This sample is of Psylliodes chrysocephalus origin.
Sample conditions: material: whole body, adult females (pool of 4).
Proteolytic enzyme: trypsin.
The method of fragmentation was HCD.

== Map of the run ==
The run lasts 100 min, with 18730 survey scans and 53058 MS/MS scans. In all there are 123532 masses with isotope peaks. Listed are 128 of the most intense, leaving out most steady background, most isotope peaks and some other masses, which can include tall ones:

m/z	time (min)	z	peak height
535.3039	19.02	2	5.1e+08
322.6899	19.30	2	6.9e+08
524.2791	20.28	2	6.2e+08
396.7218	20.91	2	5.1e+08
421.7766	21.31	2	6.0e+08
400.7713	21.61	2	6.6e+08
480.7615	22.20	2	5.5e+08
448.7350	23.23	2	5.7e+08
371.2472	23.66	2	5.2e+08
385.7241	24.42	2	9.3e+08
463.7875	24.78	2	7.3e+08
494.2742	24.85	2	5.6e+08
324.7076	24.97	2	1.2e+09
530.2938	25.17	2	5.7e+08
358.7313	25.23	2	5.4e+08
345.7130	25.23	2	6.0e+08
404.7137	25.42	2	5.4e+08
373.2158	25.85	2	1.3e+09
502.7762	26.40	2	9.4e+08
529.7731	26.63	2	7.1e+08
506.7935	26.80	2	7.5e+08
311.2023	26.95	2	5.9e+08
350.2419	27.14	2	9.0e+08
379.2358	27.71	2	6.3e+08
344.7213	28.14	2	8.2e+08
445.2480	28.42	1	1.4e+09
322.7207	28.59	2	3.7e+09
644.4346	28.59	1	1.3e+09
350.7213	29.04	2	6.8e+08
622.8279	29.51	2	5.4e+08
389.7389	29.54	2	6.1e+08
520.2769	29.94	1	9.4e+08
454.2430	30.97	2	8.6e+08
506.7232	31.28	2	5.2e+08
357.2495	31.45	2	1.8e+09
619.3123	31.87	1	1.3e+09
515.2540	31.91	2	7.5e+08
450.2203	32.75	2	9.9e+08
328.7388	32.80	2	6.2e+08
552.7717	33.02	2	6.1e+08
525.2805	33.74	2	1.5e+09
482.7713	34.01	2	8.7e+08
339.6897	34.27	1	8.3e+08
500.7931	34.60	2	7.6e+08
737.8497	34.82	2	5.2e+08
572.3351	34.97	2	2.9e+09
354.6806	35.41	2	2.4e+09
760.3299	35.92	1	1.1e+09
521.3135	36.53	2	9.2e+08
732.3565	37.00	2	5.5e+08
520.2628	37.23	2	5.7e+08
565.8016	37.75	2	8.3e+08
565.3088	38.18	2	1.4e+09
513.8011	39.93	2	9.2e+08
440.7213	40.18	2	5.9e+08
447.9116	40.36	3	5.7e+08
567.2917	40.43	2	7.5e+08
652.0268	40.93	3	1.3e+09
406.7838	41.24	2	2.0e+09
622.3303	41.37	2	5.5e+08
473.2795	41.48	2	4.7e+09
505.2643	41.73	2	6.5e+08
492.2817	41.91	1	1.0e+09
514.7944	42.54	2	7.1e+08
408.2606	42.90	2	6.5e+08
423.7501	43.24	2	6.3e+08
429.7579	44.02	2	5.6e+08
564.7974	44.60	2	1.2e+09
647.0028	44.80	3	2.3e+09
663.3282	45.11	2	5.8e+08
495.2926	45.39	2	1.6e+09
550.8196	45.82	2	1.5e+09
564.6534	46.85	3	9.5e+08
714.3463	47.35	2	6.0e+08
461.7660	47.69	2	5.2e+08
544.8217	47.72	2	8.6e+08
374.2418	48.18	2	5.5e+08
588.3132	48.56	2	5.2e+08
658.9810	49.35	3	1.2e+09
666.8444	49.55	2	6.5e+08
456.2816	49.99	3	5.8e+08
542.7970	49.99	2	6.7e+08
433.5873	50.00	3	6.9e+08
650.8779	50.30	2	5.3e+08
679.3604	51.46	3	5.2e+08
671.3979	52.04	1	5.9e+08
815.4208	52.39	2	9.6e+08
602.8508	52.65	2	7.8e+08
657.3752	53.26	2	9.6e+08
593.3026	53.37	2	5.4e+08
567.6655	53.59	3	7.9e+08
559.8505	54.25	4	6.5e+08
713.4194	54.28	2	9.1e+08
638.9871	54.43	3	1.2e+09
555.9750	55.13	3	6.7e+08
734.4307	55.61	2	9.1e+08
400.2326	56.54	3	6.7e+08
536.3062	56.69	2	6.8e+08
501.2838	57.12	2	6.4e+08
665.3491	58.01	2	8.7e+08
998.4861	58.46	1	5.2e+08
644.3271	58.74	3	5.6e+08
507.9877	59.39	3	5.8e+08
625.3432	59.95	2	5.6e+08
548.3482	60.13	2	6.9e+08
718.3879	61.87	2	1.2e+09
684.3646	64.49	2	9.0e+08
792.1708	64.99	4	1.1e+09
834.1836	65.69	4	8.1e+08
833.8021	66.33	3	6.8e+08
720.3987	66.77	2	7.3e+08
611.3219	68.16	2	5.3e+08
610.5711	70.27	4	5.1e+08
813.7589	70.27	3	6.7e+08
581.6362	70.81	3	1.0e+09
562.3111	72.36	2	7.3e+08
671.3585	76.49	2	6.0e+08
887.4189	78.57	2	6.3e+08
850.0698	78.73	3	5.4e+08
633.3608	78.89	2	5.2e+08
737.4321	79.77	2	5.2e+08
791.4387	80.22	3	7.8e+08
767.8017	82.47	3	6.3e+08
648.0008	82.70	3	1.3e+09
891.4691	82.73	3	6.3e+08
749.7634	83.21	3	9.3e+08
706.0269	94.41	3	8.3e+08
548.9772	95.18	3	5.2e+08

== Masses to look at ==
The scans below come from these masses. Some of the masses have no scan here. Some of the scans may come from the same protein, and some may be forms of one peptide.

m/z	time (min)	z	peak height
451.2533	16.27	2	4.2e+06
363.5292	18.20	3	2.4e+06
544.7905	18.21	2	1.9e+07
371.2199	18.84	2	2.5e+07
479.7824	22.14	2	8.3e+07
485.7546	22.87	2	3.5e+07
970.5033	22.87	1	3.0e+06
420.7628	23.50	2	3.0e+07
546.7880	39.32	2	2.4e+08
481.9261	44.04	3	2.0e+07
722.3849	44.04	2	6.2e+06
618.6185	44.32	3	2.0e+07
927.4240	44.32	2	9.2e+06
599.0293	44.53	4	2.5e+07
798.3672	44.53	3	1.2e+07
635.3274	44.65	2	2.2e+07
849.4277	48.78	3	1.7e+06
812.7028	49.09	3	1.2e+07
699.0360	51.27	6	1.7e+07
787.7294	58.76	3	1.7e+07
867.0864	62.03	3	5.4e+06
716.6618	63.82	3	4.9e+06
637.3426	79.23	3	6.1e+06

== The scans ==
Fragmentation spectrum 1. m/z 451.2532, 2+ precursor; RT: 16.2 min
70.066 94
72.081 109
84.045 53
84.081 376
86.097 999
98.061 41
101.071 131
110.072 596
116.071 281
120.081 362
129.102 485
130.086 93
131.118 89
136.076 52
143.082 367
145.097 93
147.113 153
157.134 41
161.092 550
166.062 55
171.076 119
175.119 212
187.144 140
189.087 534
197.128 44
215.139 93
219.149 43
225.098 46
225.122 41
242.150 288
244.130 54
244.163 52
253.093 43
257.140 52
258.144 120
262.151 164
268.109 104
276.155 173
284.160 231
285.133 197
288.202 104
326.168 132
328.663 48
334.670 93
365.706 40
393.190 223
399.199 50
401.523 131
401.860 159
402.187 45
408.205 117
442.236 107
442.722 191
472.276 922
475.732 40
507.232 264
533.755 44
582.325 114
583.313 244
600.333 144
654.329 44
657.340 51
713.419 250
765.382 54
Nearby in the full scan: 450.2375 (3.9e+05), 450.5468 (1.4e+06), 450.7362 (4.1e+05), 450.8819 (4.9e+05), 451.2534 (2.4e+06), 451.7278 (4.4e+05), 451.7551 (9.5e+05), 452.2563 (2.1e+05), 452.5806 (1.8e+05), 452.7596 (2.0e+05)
Candidates:
* STLQPVEK - 99%
From: Heat shock protein 70 (PSYICH_LOCUS4921, A0A9P0GBN2)
Fragment ions: [(147.11, "y1"), (276.16, "y2"), (472.28, "y4"), (600.33, "y5"), (713.42, "y6"), (189.09, "b2"), (129.10, "y1-H2O"), (130.09, "y1-NH3"), (258.14, "y2-H2O"), (582.33, "y5-H2O"), (583.31, "y5-NH3"), (171.08, "b2-H2O"), (284.16, "b3-H2O"), (161.09, "a2"), (187.14, "internal TL-CO"), (197.13, "internal PV"), (215.14, "internal TL"), (242.15, "internal LQ"), (326.17, "internal PVE"), (70.07, "imm P"), (72.08, "imm V"), (84.05, "imm E-H2O"), (84.08, "imm K-NH3"), (86.10, "imm L/I"), (101.07, "imm Q")]

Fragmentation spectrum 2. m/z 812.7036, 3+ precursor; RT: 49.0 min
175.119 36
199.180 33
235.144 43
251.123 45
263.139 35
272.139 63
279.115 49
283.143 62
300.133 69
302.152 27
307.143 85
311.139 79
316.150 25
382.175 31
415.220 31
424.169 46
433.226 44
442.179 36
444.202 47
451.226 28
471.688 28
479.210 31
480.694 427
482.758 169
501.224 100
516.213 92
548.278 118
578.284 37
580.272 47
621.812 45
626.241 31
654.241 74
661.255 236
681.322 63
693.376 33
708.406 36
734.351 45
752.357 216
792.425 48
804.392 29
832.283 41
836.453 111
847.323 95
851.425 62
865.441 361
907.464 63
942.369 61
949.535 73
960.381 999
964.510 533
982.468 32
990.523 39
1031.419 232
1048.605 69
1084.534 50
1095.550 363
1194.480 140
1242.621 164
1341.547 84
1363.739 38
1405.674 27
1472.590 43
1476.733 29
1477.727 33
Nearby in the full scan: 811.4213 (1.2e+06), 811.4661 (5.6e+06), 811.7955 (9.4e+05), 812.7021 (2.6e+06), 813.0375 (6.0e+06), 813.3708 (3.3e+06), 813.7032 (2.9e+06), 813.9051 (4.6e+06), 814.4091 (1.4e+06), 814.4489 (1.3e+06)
Candidates:
* IAEHETALVMFYAP[+15.9949]WC[+57.0215]GHC[+57.0215]K - 75%
* IAEHETALVMFYAPW[+15.9949]C[+57.0215]GHC[+57.0215]K - 20%
From: Protein disulfide-isomerase (PSYICH_LOCUS4166, A0A9P0CMB4)
Fragment ions under the best match: [(307.14, "y2"), (444.20, "y3"), (501.22, "y4"), (661.26, "y5"), (424.17, "y6(2+)"), (960.38, "y7"), (480.69, "y7(2+)"), (1031.42, "y8"), (516.21, "y8(2+)"), (1194.48, "y9"), (1341.55, "y10"), (1472.59, "y11"), (451.23, "b4"), (580.27, "b5"), (681.32, "b6"), (752.36, "b7"), (865.44, "b8"), (433.23, "b8(2+)"), (964.51, "b9"), (482.76, "b9(2+)"), (1095.55, "b10"), (548.28, "b10(2+)"), (1242.62, "b11"), (621.81, "b11(2+)"), (1405.67, "b12"), (734.35, "b7-H2O"), (251.12, "internal MF-CO"), (272.14, "internal P[+15.9949]W-CO"), (279.12, "internal MF"), (283.14, "internal FY-CO"), (300.13, "internal P[+15.9949]W"), (311.14, "internal FY"), (382.18, "internal FYA"), (415.22, "internal ETAL"), (442.18, "internal MFY"), (654.24, "internal P[+15.9949]WC[+57.0215]GH")]

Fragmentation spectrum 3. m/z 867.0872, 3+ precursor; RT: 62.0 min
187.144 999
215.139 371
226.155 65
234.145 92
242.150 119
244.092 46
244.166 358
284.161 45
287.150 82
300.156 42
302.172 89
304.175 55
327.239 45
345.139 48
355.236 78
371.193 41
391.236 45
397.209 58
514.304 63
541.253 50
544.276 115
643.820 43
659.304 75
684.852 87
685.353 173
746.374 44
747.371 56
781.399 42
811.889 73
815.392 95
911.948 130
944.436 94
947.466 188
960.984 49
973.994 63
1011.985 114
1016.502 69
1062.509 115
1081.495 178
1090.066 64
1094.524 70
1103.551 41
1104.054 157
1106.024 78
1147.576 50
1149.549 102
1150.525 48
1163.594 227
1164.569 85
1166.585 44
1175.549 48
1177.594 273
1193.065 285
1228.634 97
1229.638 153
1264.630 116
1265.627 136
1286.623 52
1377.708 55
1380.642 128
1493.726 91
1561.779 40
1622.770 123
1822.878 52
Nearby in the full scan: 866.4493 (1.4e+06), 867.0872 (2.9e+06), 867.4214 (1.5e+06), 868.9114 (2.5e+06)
Candidates:
* TLSSSTEASIEIDALHEGVDFYSK - 99%
From: Heat shock protein 70 (PSYICH_LOCUS4921, A0A9P0GBN2)
Fragment ions: [(234.15, "y2"), (397.21, "y3"), (544.28, "y4"), (659.30, "y5"), (815.39, "y7"), (944.44, "y8"), (1081.50, "y9"), (541.25, "y9(2+)"), (1265.63, "y11"), (1380.64, "y12"), (1493.73, "y13"), (747.37, "y13(2+)"), (1622.77, "y14"), (811.89, "y14(2+)"), (1822.88, "y16"), (911.95, "y16(2+)"), (947.47, "y17(2+)"), (1011.99, "y18(2+)"), (1062.51, "y19(2+)"), (1106.02, "y20(2+)"), (1149.55, "y21(2+)"), (1193.07, "y22(2+)"), (215.14, "b2"), (302.17, "b3"), (284.16, "b3-H2O"), (371.19, "b4-H2O"), (187.14, "a2"), (300.16, "internal IDA")]

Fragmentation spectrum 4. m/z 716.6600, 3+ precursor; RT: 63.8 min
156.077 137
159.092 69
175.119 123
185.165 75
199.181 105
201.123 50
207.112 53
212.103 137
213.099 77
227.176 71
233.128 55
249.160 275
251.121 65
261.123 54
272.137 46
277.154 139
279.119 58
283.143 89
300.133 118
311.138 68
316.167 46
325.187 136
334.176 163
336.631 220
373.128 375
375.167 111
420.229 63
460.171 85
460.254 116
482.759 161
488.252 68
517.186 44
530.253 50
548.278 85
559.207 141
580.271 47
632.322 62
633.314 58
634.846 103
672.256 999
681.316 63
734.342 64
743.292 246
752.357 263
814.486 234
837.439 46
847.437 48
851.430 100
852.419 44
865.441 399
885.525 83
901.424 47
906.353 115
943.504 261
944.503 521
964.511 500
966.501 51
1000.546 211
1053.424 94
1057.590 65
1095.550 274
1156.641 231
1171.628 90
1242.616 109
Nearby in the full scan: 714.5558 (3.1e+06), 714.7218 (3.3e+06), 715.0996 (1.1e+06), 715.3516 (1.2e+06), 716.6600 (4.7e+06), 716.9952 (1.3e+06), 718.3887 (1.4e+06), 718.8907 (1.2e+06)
Candidates:
* IAEHETALVMFYAP[+15.9949]WC[+57.0215]GH - 95%
From: Protein disulfide-isomerase (PSYICH_LOCUS4166, A0A9P0CMB4)
Fragment ions: [(156.08, "y1"), (213.10, "y2"), (373.13, "y3"), (559.21, "y4"), (672.26, "y5"), (336.63, "y5(2+)"), (743.29, "y6"), (906.35, "y7"), (1053.42, "y8"), (580.27, "b5"), (681.32, "b6"), (752.36, "b7"), (865.44, "b8"), (964.51, "b9"), (482.76, "b9(2+)"), (1095.55, "b10"), (548.28, "b10(2+)"), (1242.62, "b11"), (847.44, "b8-H2O"), (251.12, "internal MF-CO"), (272.14, "internal P[+15.9949]W-CO"), (279.12, "internal MF"), (283.14, "internal FY-CO"), (300.13, "internal P[+15.9949]W"), (311.14, "internal FY"), (517.19, "internal P[+15.9949]WC[+57.0215]G"), (159.09, "imm W")]

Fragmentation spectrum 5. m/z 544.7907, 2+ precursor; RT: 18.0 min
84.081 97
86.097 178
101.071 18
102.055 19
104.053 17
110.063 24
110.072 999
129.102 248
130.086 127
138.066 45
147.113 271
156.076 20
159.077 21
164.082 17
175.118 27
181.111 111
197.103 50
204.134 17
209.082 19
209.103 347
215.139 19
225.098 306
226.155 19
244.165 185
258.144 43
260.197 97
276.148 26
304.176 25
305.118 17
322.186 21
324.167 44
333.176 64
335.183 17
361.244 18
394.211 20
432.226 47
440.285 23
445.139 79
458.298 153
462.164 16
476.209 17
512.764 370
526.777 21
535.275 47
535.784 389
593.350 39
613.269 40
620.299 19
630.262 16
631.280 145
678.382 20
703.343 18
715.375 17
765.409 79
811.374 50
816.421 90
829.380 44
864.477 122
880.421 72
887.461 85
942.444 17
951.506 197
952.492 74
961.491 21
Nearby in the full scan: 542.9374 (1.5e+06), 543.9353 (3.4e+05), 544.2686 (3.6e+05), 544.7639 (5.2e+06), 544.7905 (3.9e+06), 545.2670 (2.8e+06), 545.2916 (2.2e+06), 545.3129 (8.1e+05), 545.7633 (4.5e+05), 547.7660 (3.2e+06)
Candidates:
* HSVSGYPTLK - 99%
From: Protein disulfide-isomerase (PSYICH_LOCUS4166, A0A9P0CMB4)
Fragment ions: [(147.11, "y1"), (260.20, "y2"), (361.24, "y3"), (458.30, "y4"), (678.38, "y6"), (765.41, "y7"), (864.48, "y8"), (951.51, "y9"), (225.10, "b2"), (324.17, "b3"), (631.28, "b6"), (829.38, "b8"), (129.10, "y1-H2O"), (130.09, "y1-NH3"), (440.29, "y4-H2O"), (613.27, "b6-H2O"), (811.37, "b8-H2O"), (197.10, "a2"), (535.78, "p-H2O(2+)"), (215.14, "internal TL"), (84.08, "imm K-NH3"), (86.10, "imm L/I"), (110.07, "imm H")]
Further peaks fit a co-eluting peptide: HALM[+15.9949]TWGEK (2+, m/z 544.76): b2 209.10, b3 322.19, y3 333.18, y5 620.30, y7 880.42

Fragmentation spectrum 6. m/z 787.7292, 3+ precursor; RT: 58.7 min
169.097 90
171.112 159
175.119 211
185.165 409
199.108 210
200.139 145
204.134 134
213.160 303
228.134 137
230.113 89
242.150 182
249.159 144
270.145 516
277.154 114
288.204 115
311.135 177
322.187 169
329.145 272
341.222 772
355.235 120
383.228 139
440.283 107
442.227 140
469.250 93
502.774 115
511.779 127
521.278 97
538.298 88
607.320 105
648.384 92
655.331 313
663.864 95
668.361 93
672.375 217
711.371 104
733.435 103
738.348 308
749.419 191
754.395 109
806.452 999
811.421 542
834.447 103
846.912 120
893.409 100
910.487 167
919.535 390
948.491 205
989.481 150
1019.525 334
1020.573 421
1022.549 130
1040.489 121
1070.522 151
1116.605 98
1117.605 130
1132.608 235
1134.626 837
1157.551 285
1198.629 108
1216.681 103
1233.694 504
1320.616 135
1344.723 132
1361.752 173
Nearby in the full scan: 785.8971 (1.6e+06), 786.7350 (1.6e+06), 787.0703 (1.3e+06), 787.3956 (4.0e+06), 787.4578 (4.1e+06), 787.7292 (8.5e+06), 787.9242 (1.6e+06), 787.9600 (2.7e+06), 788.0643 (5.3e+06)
Candidates:
* TPAIGIDLGTTYSC[+57.0215]VGVWQHGK with an M+1 precursor - 99%
From: Heat shock protein 70 (PSYICH_LOCUS4921, A0A9P0GBN2)
Fragment ions: [(204.13, "y2"), (469.25, "y4"), (655.33, "y5"), (754.40, "y6"), (811.42, "y7"), (910.49, "y8"), (1070.52, "y9"), (1157.55, "y10"), (1320.62, "y11"), (846.91, "y15(2+)"), (989.48, "y18(2+)"), (199.11, "b2"), (270.15, "b3"), (383.23, "b4"), (668.36, "b7"), (1022.55, "b11-H2O"), (171.11, "a2"), (242.15, "a3"), (355.24, "a4")]

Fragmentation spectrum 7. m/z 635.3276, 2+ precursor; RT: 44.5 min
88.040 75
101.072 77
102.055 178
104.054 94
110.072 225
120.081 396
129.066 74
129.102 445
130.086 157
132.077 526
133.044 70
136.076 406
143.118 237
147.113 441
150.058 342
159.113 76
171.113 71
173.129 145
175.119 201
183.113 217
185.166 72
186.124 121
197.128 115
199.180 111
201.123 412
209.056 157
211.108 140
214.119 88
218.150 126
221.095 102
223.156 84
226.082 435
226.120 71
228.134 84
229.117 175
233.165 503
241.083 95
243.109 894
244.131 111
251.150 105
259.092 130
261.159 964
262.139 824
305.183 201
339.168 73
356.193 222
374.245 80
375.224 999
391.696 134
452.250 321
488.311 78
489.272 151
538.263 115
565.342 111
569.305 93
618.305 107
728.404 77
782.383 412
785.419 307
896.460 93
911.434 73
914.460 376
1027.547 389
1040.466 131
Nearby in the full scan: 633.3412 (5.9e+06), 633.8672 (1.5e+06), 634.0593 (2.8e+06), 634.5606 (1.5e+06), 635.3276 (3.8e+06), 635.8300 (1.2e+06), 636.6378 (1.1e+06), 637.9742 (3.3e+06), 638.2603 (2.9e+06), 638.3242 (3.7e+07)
Candidates:
* NQLEGYIFSAK - 99%
From: Heat shock protein 70 (PSYICH_LOCUS4921, A0A9P0GBN2)
Fragment ions: [(147.11, "y1"), (218.15, "y2"), (305.18, "y3"), (452.25, "y4"), (728.40, "y6"), (785.42, "y7"), (914.46, "y8"), (1027.55, "y9"), (243.11, "b2"), (356.19, "b3"), (129.10, "y1-H2O"), (130.09, "y1-NH3"), (201.12, "y2-NH3"), (569.31, "y10-H2O(2+)"), (226.08, "b2-NH3"), (339.17, "b3-NH3"), (101.07, "imm Q"), (102.06, "imm E"), (120.08, "imm F"), (136.08, "imm Y")]

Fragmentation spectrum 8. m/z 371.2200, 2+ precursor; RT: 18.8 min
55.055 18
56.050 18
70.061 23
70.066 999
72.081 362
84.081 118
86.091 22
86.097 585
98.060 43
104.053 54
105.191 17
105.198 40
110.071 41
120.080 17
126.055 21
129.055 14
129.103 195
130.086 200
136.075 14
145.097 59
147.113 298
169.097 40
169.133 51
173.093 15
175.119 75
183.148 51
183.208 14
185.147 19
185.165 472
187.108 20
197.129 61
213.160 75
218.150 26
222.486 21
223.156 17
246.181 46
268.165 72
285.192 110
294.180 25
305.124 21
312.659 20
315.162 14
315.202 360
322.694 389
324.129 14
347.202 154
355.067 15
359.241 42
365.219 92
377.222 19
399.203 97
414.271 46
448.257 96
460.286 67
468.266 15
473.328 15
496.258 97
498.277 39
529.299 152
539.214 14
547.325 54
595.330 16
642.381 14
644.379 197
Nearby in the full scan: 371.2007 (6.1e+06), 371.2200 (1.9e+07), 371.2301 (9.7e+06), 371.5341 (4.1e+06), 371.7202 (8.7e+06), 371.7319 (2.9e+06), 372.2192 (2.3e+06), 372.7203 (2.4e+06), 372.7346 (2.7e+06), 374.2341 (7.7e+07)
Candidates:
* PPVAMVK - 99%
From: Protein disulfide-isomerase (PSYICH_LOCUS4166, A0A9P0CMB4)
Fragment ions: [(147.11, "y1"), (246.18, "y2"), (377.22, "y3"), (448.26, "y4"), (547.33, "y5"), (644.38, "y6"), (322.69, "y6(2+)"), (294.18, "b3"), (365.22, "b4"), (496.26, "b5"), (595.33, "b6"), (129.10, "y1-H2O"), (130.09, "y1-NH3"), (468.27, "a5"), (169.13, "internal PV-CO"), (197.13, "internal PV"), (268.17, "internal PVA"), (399.20, "internal PVAM"), (498.28, "internal PVAMV"), (70.07, "imm P"), (72.08, "imm V"), (84.08, "imm K-NH3"), (104.05, "imm M")]

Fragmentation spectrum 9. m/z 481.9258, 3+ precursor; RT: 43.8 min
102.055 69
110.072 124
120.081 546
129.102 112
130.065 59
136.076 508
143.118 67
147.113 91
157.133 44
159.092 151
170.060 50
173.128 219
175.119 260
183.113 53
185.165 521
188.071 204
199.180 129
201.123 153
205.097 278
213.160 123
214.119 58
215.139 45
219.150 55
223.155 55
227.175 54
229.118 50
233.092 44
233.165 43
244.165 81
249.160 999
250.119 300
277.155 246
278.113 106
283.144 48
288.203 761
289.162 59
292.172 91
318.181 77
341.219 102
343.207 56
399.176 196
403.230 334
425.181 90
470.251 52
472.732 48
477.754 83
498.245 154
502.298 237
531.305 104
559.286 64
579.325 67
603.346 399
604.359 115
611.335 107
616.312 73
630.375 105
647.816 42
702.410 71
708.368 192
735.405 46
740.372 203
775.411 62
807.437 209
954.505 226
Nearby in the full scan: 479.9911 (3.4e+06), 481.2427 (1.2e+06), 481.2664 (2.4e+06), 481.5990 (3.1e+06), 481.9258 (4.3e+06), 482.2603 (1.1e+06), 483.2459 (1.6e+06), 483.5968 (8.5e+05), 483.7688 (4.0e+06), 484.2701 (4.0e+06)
Candidates:
* LVNYFVEEFKR - 99%
From: Heat shock protein 70 (PSYICH_LOCUS4921, A0A9P0GBN2)
Fragment ions: [(175.12, "y1"), (579.33, "y4"), (708.37, "y5"), (807.44, "y6"), (954.51, "y7"), (477.75, "y7(2+)"), (559.29, "y8(2+)"), (616.31, "y9(2+)"), (213.16, "b2"), (185.17, "a2"), (425.18, "internal NYF"), (102.06, "imm E"), (120.08, "imm F"), (136.08, "imm Y")]
Further peaks fit a co-eluting peptide: FNHVLEVTVDLR (3+, m/z 481.26): y2 288.20, b3 399.18, y3 403.23, b4 498.25, y4 502.30, y5 603.35, y6 702.41, b6 740.37

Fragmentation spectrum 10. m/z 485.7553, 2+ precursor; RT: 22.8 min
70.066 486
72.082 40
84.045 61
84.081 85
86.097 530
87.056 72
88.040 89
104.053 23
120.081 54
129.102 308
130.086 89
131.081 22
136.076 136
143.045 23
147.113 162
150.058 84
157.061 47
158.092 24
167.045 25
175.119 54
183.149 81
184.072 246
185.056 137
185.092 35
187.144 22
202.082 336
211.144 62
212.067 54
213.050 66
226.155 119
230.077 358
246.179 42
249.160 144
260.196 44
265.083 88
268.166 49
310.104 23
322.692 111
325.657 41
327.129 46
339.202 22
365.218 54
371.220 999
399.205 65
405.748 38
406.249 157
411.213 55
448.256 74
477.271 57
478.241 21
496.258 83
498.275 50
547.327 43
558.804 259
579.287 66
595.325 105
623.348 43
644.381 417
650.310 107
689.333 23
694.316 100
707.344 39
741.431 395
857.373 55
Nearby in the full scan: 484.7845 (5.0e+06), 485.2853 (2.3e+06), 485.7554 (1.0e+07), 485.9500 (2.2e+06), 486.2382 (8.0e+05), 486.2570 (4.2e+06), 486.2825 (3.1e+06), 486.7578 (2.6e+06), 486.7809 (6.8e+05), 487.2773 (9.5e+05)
Relative to scan 8, the neutral mass is about 229.07 Da heavier. The peaks in common include scan 8's y1, y2, y4, y5, y6 and y6(2+).
Candidates:
* NDPPVAMVK - 99%
From: Protein disulfide-isomerase (PSYICH_LOCUS4166, A0A9P0CMB4)
Fragment ions: [(147.11, "y1"), (246.18, "y2"), (448.26, "y4"), (547.33, "y5"), (644.38, "y6"), (322.69, "y6(2+)"), (741.43, "y7"), (371.22, "y7(2+)"), (230.08, "b2"), (327.13, "b3"), (129.10, "y1-H2O"), (130.09, "y1-NH3"), (212.07, "b2-H2O"), (213.05, "b2-NH3"), (310.10, "b3-NH3"), (87.06, "a1"), (202.08, "a2"), (268.17, "internal PVA"), (365.22, "internal PPVA"), (399.21, "internal PVAM"), (496.26, "internal PPVAM"), (498.28, "internal PVAMV"), (595.33, "internal PPVAMV"), (70.07, "imm P"), (72.08, "imm V"), (84.08, "imm K-NH3"), (88.04, "imm D"), (104.05, "imm M")]

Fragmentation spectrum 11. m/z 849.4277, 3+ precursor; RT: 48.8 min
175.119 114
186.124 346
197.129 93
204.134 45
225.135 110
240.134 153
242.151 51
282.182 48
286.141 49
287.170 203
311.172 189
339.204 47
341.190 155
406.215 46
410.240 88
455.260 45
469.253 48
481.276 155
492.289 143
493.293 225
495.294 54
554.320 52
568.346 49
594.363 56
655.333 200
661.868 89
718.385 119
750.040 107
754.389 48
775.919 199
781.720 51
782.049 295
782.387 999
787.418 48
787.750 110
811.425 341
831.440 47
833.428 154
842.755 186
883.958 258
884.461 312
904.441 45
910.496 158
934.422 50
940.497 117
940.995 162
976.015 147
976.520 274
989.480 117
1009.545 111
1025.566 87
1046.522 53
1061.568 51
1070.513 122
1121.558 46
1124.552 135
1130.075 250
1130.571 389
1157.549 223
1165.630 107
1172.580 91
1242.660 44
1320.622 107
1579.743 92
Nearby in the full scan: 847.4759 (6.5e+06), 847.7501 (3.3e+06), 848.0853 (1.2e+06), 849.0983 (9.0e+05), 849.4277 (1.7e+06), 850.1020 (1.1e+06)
Candidates:
* GKTPAIGIDLGTTYSC[+57.0215]VGVWQHGK with an M+1 precursor - 90%
From: Heat shock protein 70 (PSYICH_LOCUS4921, A0A9P0GBN2)
Fragment ions: [(204.13, "y2"), (341.19, "y3"), (469.25, "y4"), (655.33, "y5"), (754.39, "y6"), (811.43, "y7"), (406.22, "y7(2+)"), (910.50, "y8"), (1070.51, "y9"), (1157.55, "y10"), (1320.62, "y11"), (1579.74, "y14"), (904.44, "y16(2+)"), (989.48, "y18(2+)"), (1130.08, "y21(2+)"), (186.12, "b2"), (287.17, "b3"), (455.26, "b5"), (568.35, "b6"), (1121.56, "y21-NH3(2+)"), (242.15, "internal AIG"), (282.18, "internal PAI"), (286.14, "internal GID"), (339.20, "internal PAIG"), (1130.57, "y21(2+) 13C")]

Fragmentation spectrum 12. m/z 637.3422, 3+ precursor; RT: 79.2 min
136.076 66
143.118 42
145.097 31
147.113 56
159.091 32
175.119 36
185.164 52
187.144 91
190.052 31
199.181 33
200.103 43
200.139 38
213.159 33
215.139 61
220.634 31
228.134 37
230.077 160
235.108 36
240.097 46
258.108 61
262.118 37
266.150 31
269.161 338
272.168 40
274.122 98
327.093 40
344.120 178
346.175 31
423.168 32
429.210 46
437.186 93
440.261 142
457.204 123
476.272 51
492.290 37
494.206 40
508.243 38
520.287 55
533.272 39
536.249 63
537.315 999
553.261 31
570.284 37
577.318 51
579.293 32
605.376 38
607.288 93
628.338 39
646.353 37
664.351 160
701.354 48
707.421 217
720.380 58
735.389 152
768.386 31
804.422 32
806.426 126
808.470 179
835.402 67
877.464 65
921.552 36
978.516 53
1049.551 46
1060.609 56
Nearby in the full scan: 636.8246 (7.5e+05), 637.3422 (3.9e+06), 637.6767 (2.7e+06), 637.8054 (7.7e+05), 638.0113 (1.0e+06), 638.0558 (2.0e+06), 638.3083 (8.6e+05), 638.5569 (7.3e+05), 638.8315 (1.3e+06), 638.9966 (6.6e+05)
Candidates:
* DNNLLGTFNLTGIPPAPR - 99%
From: Heat shock protein 70 (PSYICH_LOCUS4921, A0A9P0GBN2)
Fragment ions: [(175.12, "y1"), (272.17, "y2"), (440.26, "y4"), (220.63, "y4(2+)"), (537.32, "y5"), (269.16, "y5(2+)"), (707.42, "y7"), (808.47, "y8"), (921.55, "y9"), (230.08, "b2"), (344.12, "b3"), (457.20, "b4"), (570.28, "b5"), (520.29, "y5-NH3"), (327.09, "b3-NH3"), (553.26, "b5-NH3"), (429.21, "a4"), (187.14, "internal LT-CO"), (200.14, "internal NL-CO"), (215.14, "internal LT"), (228.13, "internal NL"), (262.12, "internal FN"), (266.15, "internal PPA")]

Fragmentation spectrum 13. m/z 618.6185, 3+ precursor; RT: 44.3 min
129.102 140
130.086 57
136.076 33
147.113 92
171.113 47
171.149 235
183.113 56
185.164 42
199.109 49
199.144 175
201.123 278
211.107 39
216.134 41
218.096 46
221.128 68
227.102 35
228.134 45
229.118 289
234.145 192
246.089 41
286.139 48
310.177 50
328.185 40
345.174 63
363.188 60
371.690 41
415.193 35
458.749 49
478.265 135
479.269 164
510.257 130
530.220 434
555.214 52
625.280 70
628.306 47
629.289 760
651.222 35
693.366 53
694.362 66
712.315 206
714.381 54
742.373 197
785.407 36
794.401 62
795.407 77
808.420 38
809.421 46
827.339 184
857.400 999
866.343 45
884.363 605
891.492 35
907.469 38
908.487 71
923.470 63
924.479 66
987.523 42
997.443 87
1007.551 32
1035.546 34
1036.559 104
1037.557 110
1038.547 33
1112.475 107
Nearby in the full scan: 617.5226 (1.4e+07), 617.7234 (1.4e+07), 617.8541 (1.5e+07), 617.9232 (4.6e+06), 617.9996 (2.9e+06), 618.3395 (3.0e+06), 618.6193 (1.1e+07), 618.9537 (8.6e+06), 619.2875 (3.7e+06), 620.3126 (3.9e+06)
Candidates:
* REEDVLDLGDSDFESK - 99%
From: Protein disulfide-isomerase (PSYICH_LOCUS4166, A0A9P0CMB4)
Fragment ions: [(147.11, "y1"), (234.15, "y2"), (363.19, "y3"), (510.26, "y4"), (625.28, "y5"), (712.32, "y6"), (827.34, "y7"), (884.36, "y8"), (997.44, "y9"), (1112.48, "y10"), (415.19, "b3"), (530.22, "b4"), (629.29, "b5"), (742.37, "b6"), (371.69, "b6(2+)"), (857.40, "b7"), (129.10, "y1-H2O"), (130.09, "y1-NH3"), (216.13, "y2-H2O"), (345.17, "y3-H2O"), (714.38, "a6"), (171.11, "internal LG"), (201.12, "internal LD-CO"), (229.12, "internal LD"), (286.14, "internal DLG"), (328.19, "internal DVL")]

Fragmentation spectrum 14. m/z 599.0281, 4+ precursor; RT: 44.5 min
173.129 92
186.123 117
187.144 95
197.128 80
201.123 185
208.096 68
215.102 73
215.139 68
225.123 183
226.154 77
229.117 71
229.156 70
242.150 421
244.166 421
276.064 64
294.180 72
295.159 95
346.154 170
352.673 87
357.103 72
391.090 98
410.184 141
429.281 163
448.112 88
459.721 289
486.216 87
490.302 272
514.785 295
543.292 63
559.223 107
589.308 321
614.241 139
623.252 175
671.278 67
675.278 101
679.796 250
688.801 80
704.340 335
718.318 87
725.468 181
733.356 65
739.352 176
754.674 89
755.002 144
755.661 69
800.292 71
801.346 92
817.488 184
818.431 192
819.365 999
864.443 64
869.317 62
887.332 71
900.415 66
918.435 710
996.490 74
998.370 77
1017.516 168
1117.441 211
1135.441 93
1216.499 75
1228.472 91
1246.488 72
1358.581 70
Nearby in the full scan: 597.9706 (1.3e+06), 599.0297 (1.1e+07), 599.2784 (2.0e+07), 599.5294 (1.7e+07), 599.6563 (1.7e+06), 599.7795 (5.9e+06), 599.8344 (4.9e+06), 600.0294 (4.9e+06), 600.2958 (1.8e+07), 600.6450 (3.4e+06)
Candidates:
* IQEDMTHWSFTVVDDC[+57.0215]GKPK - 99%
From: Heat shock protein 70 (PSYICH_LOCUS4921, A0A9P0GBN2)
Fragment ions: [(244.17, "y2"), (429.28, "y4"), (589.31, "y5"), (295.16, "y5(2+)"), (704.34, "y6"), (352.67, "y6(2+)"), (819.37, "y7"), (410.18, "y7(2+)"), (918.44, "y8"), (459.72, "y8(2+)"), (242.15, "b2"), (486.22, "b4"), (688.80, "b11(2+)"), (226.15, "y2-H2O"), (225.12, "b2-NH3"), (1358.58, "b11-H2O"), (679.80, "b11-H2O(2+)"), (173.13, "internal TV-CO"), (186.12, "internal GK"), (201.12, "internal TV"), (215.10, "internal VD"), (276.06, "internal DC[+57.0215]"), (346.15, "internal C[+57.0215]GK"), (391.09, "internal DDC[+57.0215]"), (448.11, "internal DDC[+57.0215]G")]

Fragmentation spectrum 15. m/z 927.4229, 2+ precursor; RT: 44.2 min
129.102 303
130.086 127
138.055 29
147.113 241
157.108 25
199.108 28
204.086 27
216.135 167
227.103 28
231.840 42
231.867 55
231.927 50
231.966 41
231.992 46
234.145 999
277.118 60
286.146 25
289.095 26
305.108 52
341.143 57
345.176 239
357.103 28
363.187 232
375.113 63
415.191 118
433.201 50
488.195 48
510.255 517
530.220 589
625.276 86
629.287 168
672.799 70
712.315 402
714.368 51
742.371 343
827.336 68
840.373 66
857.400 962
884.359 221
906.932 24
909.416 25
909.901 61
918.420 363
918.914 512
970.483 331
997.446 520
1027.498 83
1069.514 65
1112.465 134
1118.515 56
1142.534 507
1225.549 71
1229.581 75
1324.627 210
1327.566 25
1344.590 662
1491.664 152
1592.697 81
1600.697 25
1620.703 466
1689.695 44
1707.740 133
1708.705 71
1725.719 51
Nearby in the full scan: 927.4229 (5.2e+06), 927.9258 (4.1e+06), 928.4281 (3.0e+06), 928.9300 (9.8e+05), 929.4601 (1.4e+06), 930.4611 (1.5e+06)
Same neutral mass as scan 13, in a different charge state and at about the same time. Recurring here: scan 13's y3, y4, y5, y6, y7, y8, y9 and y10.
Candidates:
* REEDVLDLGDSDFESK - 99%
From: Protein disulfide-isomerase (PSYICH_LOCUS4166, A0A9P0CMB4)
Fragment ions: [(147.11, "y1"), (234.15, "y2"), (363.19, "y3"), (510.26, "y4"), (625.28, "y5"), (712.32, "y6"), (827.34, "y7"), (884.36, "y8"), (997.45, "y9"), (1112.47, "y10"), (1225.55, "y11"), (1324.63, "y12"), (286.15, "b2"), (415.19, "b3"), (530.22, "b4"), (629.29, "b5"), (742.37, "b6"), (857.40, "b7"), (970.48, "b8"), (1027.50, "b9"), (1142.53, "b10"), (1344.59, "b12"), (672.80, "b12(2+)"), (1491.66, "b13"), (1620.70, "b14"), (1707.74, "b15"), (129.10, "y1-H2O"), (130.09, "y1-NH3"), (216.14, "y2-H2O"), (345.18, "y3-H2O"), (840.37, "b7-NH3"), (1327.57, "b12-NH3"), (1592.70, "a14"), (918.42, "p-H2O(2+)"), (918.91, "p-NH3(2+)"), (277.12, "internal FE"), (375.11, "internal GDSD")]

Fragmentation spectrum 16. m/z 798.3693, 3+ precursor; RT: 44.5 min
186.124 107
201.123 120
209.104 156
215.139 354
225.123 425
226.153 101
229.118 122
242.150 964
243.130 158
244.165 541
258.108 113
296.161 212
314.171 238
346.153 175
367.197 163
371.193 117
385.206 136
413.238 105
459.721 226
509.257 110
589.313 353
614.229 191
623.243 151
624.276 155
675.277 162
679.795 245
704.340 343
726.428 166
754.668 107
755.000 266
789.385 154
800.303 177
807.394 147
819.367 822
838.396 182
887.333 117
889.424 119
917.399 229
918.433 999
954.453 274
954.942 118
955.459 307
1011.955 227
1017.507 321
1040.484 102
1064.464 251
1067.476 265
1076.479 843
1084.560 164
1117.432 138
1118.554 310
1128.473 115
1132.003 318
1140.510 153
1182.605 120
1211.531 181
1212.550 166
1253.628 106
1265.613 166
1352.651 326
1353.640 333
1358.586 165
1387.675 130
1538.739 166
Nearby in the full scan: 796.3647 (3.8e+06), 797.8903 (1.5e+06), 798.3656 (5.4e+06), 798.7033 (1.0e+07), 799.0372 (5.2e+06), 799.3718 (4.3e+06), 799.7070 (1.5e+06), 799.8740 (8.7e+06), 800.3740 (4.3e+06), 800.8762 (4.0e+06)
The same neutral mass as scan 14, in a different charge state and at about the same time. The peaks in common include scan 14's b2, y2, y5, y6, y7, y8 and y8(2+).
Candidates:
* IQEDMTHWSFTVVDDC[+57.0215]GKPK - 99%
From: Heat shock protein 70 (PSYICH_LOCUS4921, A0A9P0GBN2)
Fragment ions: [(244.17, "y2"), (589.31, "y5"), (704.34, "y6"), (819.37, "y7"), (918.43, "y8"), (459.72, "y8(2+)"), (1017.51, "y9"), (509.26, "y9(2+)"), (1118.55, "y10"), (1265.61, "y11"), (1352.65, "y12"), (1538.74, "y13"), (838.40, "y14(2+)"), (954.45, "y16(2+)"), (1011.96, "y17(2+)"), (1076.48, "y18(2+)"), (1140.51, "y19(2+)"), (242.15, "b2"), (371.19, "b3"), (1128.47, "b9"), (226.15, "y2-H2O"), (1067.48, "y18-H2O(2+)"), (1132.00, "y19-NH3(2+)"), (225.12, "b2-NH3"), (1358.59, "b11-H2O"), (679.80, "b11-H2O(2+)"), (186.12, "internal GK"), (201.12, "internal TV"), (258.11, "internal QE"), (314.17, "internal VVD"), (346.15, "internal C[+57.0215]GK")]

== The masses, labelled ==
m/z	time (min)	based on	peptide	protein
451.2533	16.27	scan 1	STLQPVEK	Heat shock protein 70 (A0A9P0GBN2)
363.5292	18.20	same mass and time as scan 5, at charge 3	HSVSGYPTLK	Protein disulfide-isomerase (A0A9P0CMB4)
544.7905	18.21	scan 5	HSVSGYPTLK	Protein disulfide-isomerase (A0A9P0CMB4)
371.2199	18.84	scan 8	PPVAMVK	Protein disulfide-isomerase (A0A9P0CMB4)
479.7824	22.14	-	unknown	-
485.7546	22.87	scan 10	NDPPVAMVK	Protein disulfide-isomerase (A0A9P0CMB4)
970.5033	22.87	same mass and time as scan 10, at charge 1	NDPPVAMVK	Protein disulfide-isomerase (A0A9P0CMB4)
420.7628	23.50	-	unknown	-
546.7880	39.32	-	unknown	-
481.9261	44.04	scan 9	LVNYFVEEFKR	Heat shock protein 70 (A0A9P0GBN2)
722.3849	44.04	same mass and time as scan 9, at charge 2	LVNYFVEEFKR	Heat shock protein 70 (A0A9P0GBN2)
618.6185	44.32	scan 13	REEDVLDLGDSDFESK	Protein disulfide-isomerase (A0A9P0CMB4)
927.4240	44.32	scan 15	REEDVLDLGDSDFESK	Protein disulfide-isomerase (A0A9P0CMB4)
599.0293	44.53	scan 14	IQEDMTHWSFTVVDDC[+57.0215]GKPK	Heat shock protein 70 (A0A9P0GBN2)
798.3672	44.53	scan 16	IQEDMTHWSFTVVDDC[+57.0215]GKPK	Heat shock protein 70 (A0A9P0GBN2)
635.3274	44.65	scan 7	NQLEGYIFSAK	Heat shock protein 70 (A0A9P0GBN2)
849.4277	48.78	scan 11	GKTPAIGIDLGTTYSC[+57.0215]VGVWQHGK with an M+1 precursor	Heat shock protein 70 (A0A9P0GBN2)
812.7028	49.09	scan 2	IAEHETALVMFYAP[+15.9949]WC[+57.0215]GHC[+57.0215]K (site uncertain)	Protein disulfide-isomerase (A0A9P0CMB4)
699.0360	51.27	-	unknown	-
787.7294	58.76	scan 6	TPAIGIDLGTTYSC[+57.0215]VGVWQHGK with an M+1 precursor	Heat shock protein 70 (A0A9P0GBN2)
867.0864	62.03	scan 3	TLSSSTEASIEIDALHEGVDFYSK	Heat shock protein 70 (A0A9P0GBN2)
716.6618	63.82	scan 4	IAEHETALVMFYAP[+15.9949]WC[+57.0215]GH	Protein disulfide-isomerase (A0A9P0CMB4)
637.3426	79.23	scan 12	DNNLLGTFNLTGIPPAPR	Heat shock protein 70 (A0A9P0GBN2)

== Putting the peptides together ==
- Scans 1, 3, 6, 7, 9, 11, 12, 14 and 16: 8 peptides of Heat shock protein 70 (PSYICH_LOCUS4921, A0A9P0GBN2). These scans cover residues 2-25, 83-102, 238-248, 274-297, 313-320, 453-470 and 541-551 of its 633 residues.
- Scans 2, 4, 5, 8, 10, 13 and 15: 6 peptides of Protein disulfide-isomerase (PSYICH_LOCUS4166, A0A9P0CMB4). These scans cover residues 19-54, 70-78 and 92-101 of its 491 residues.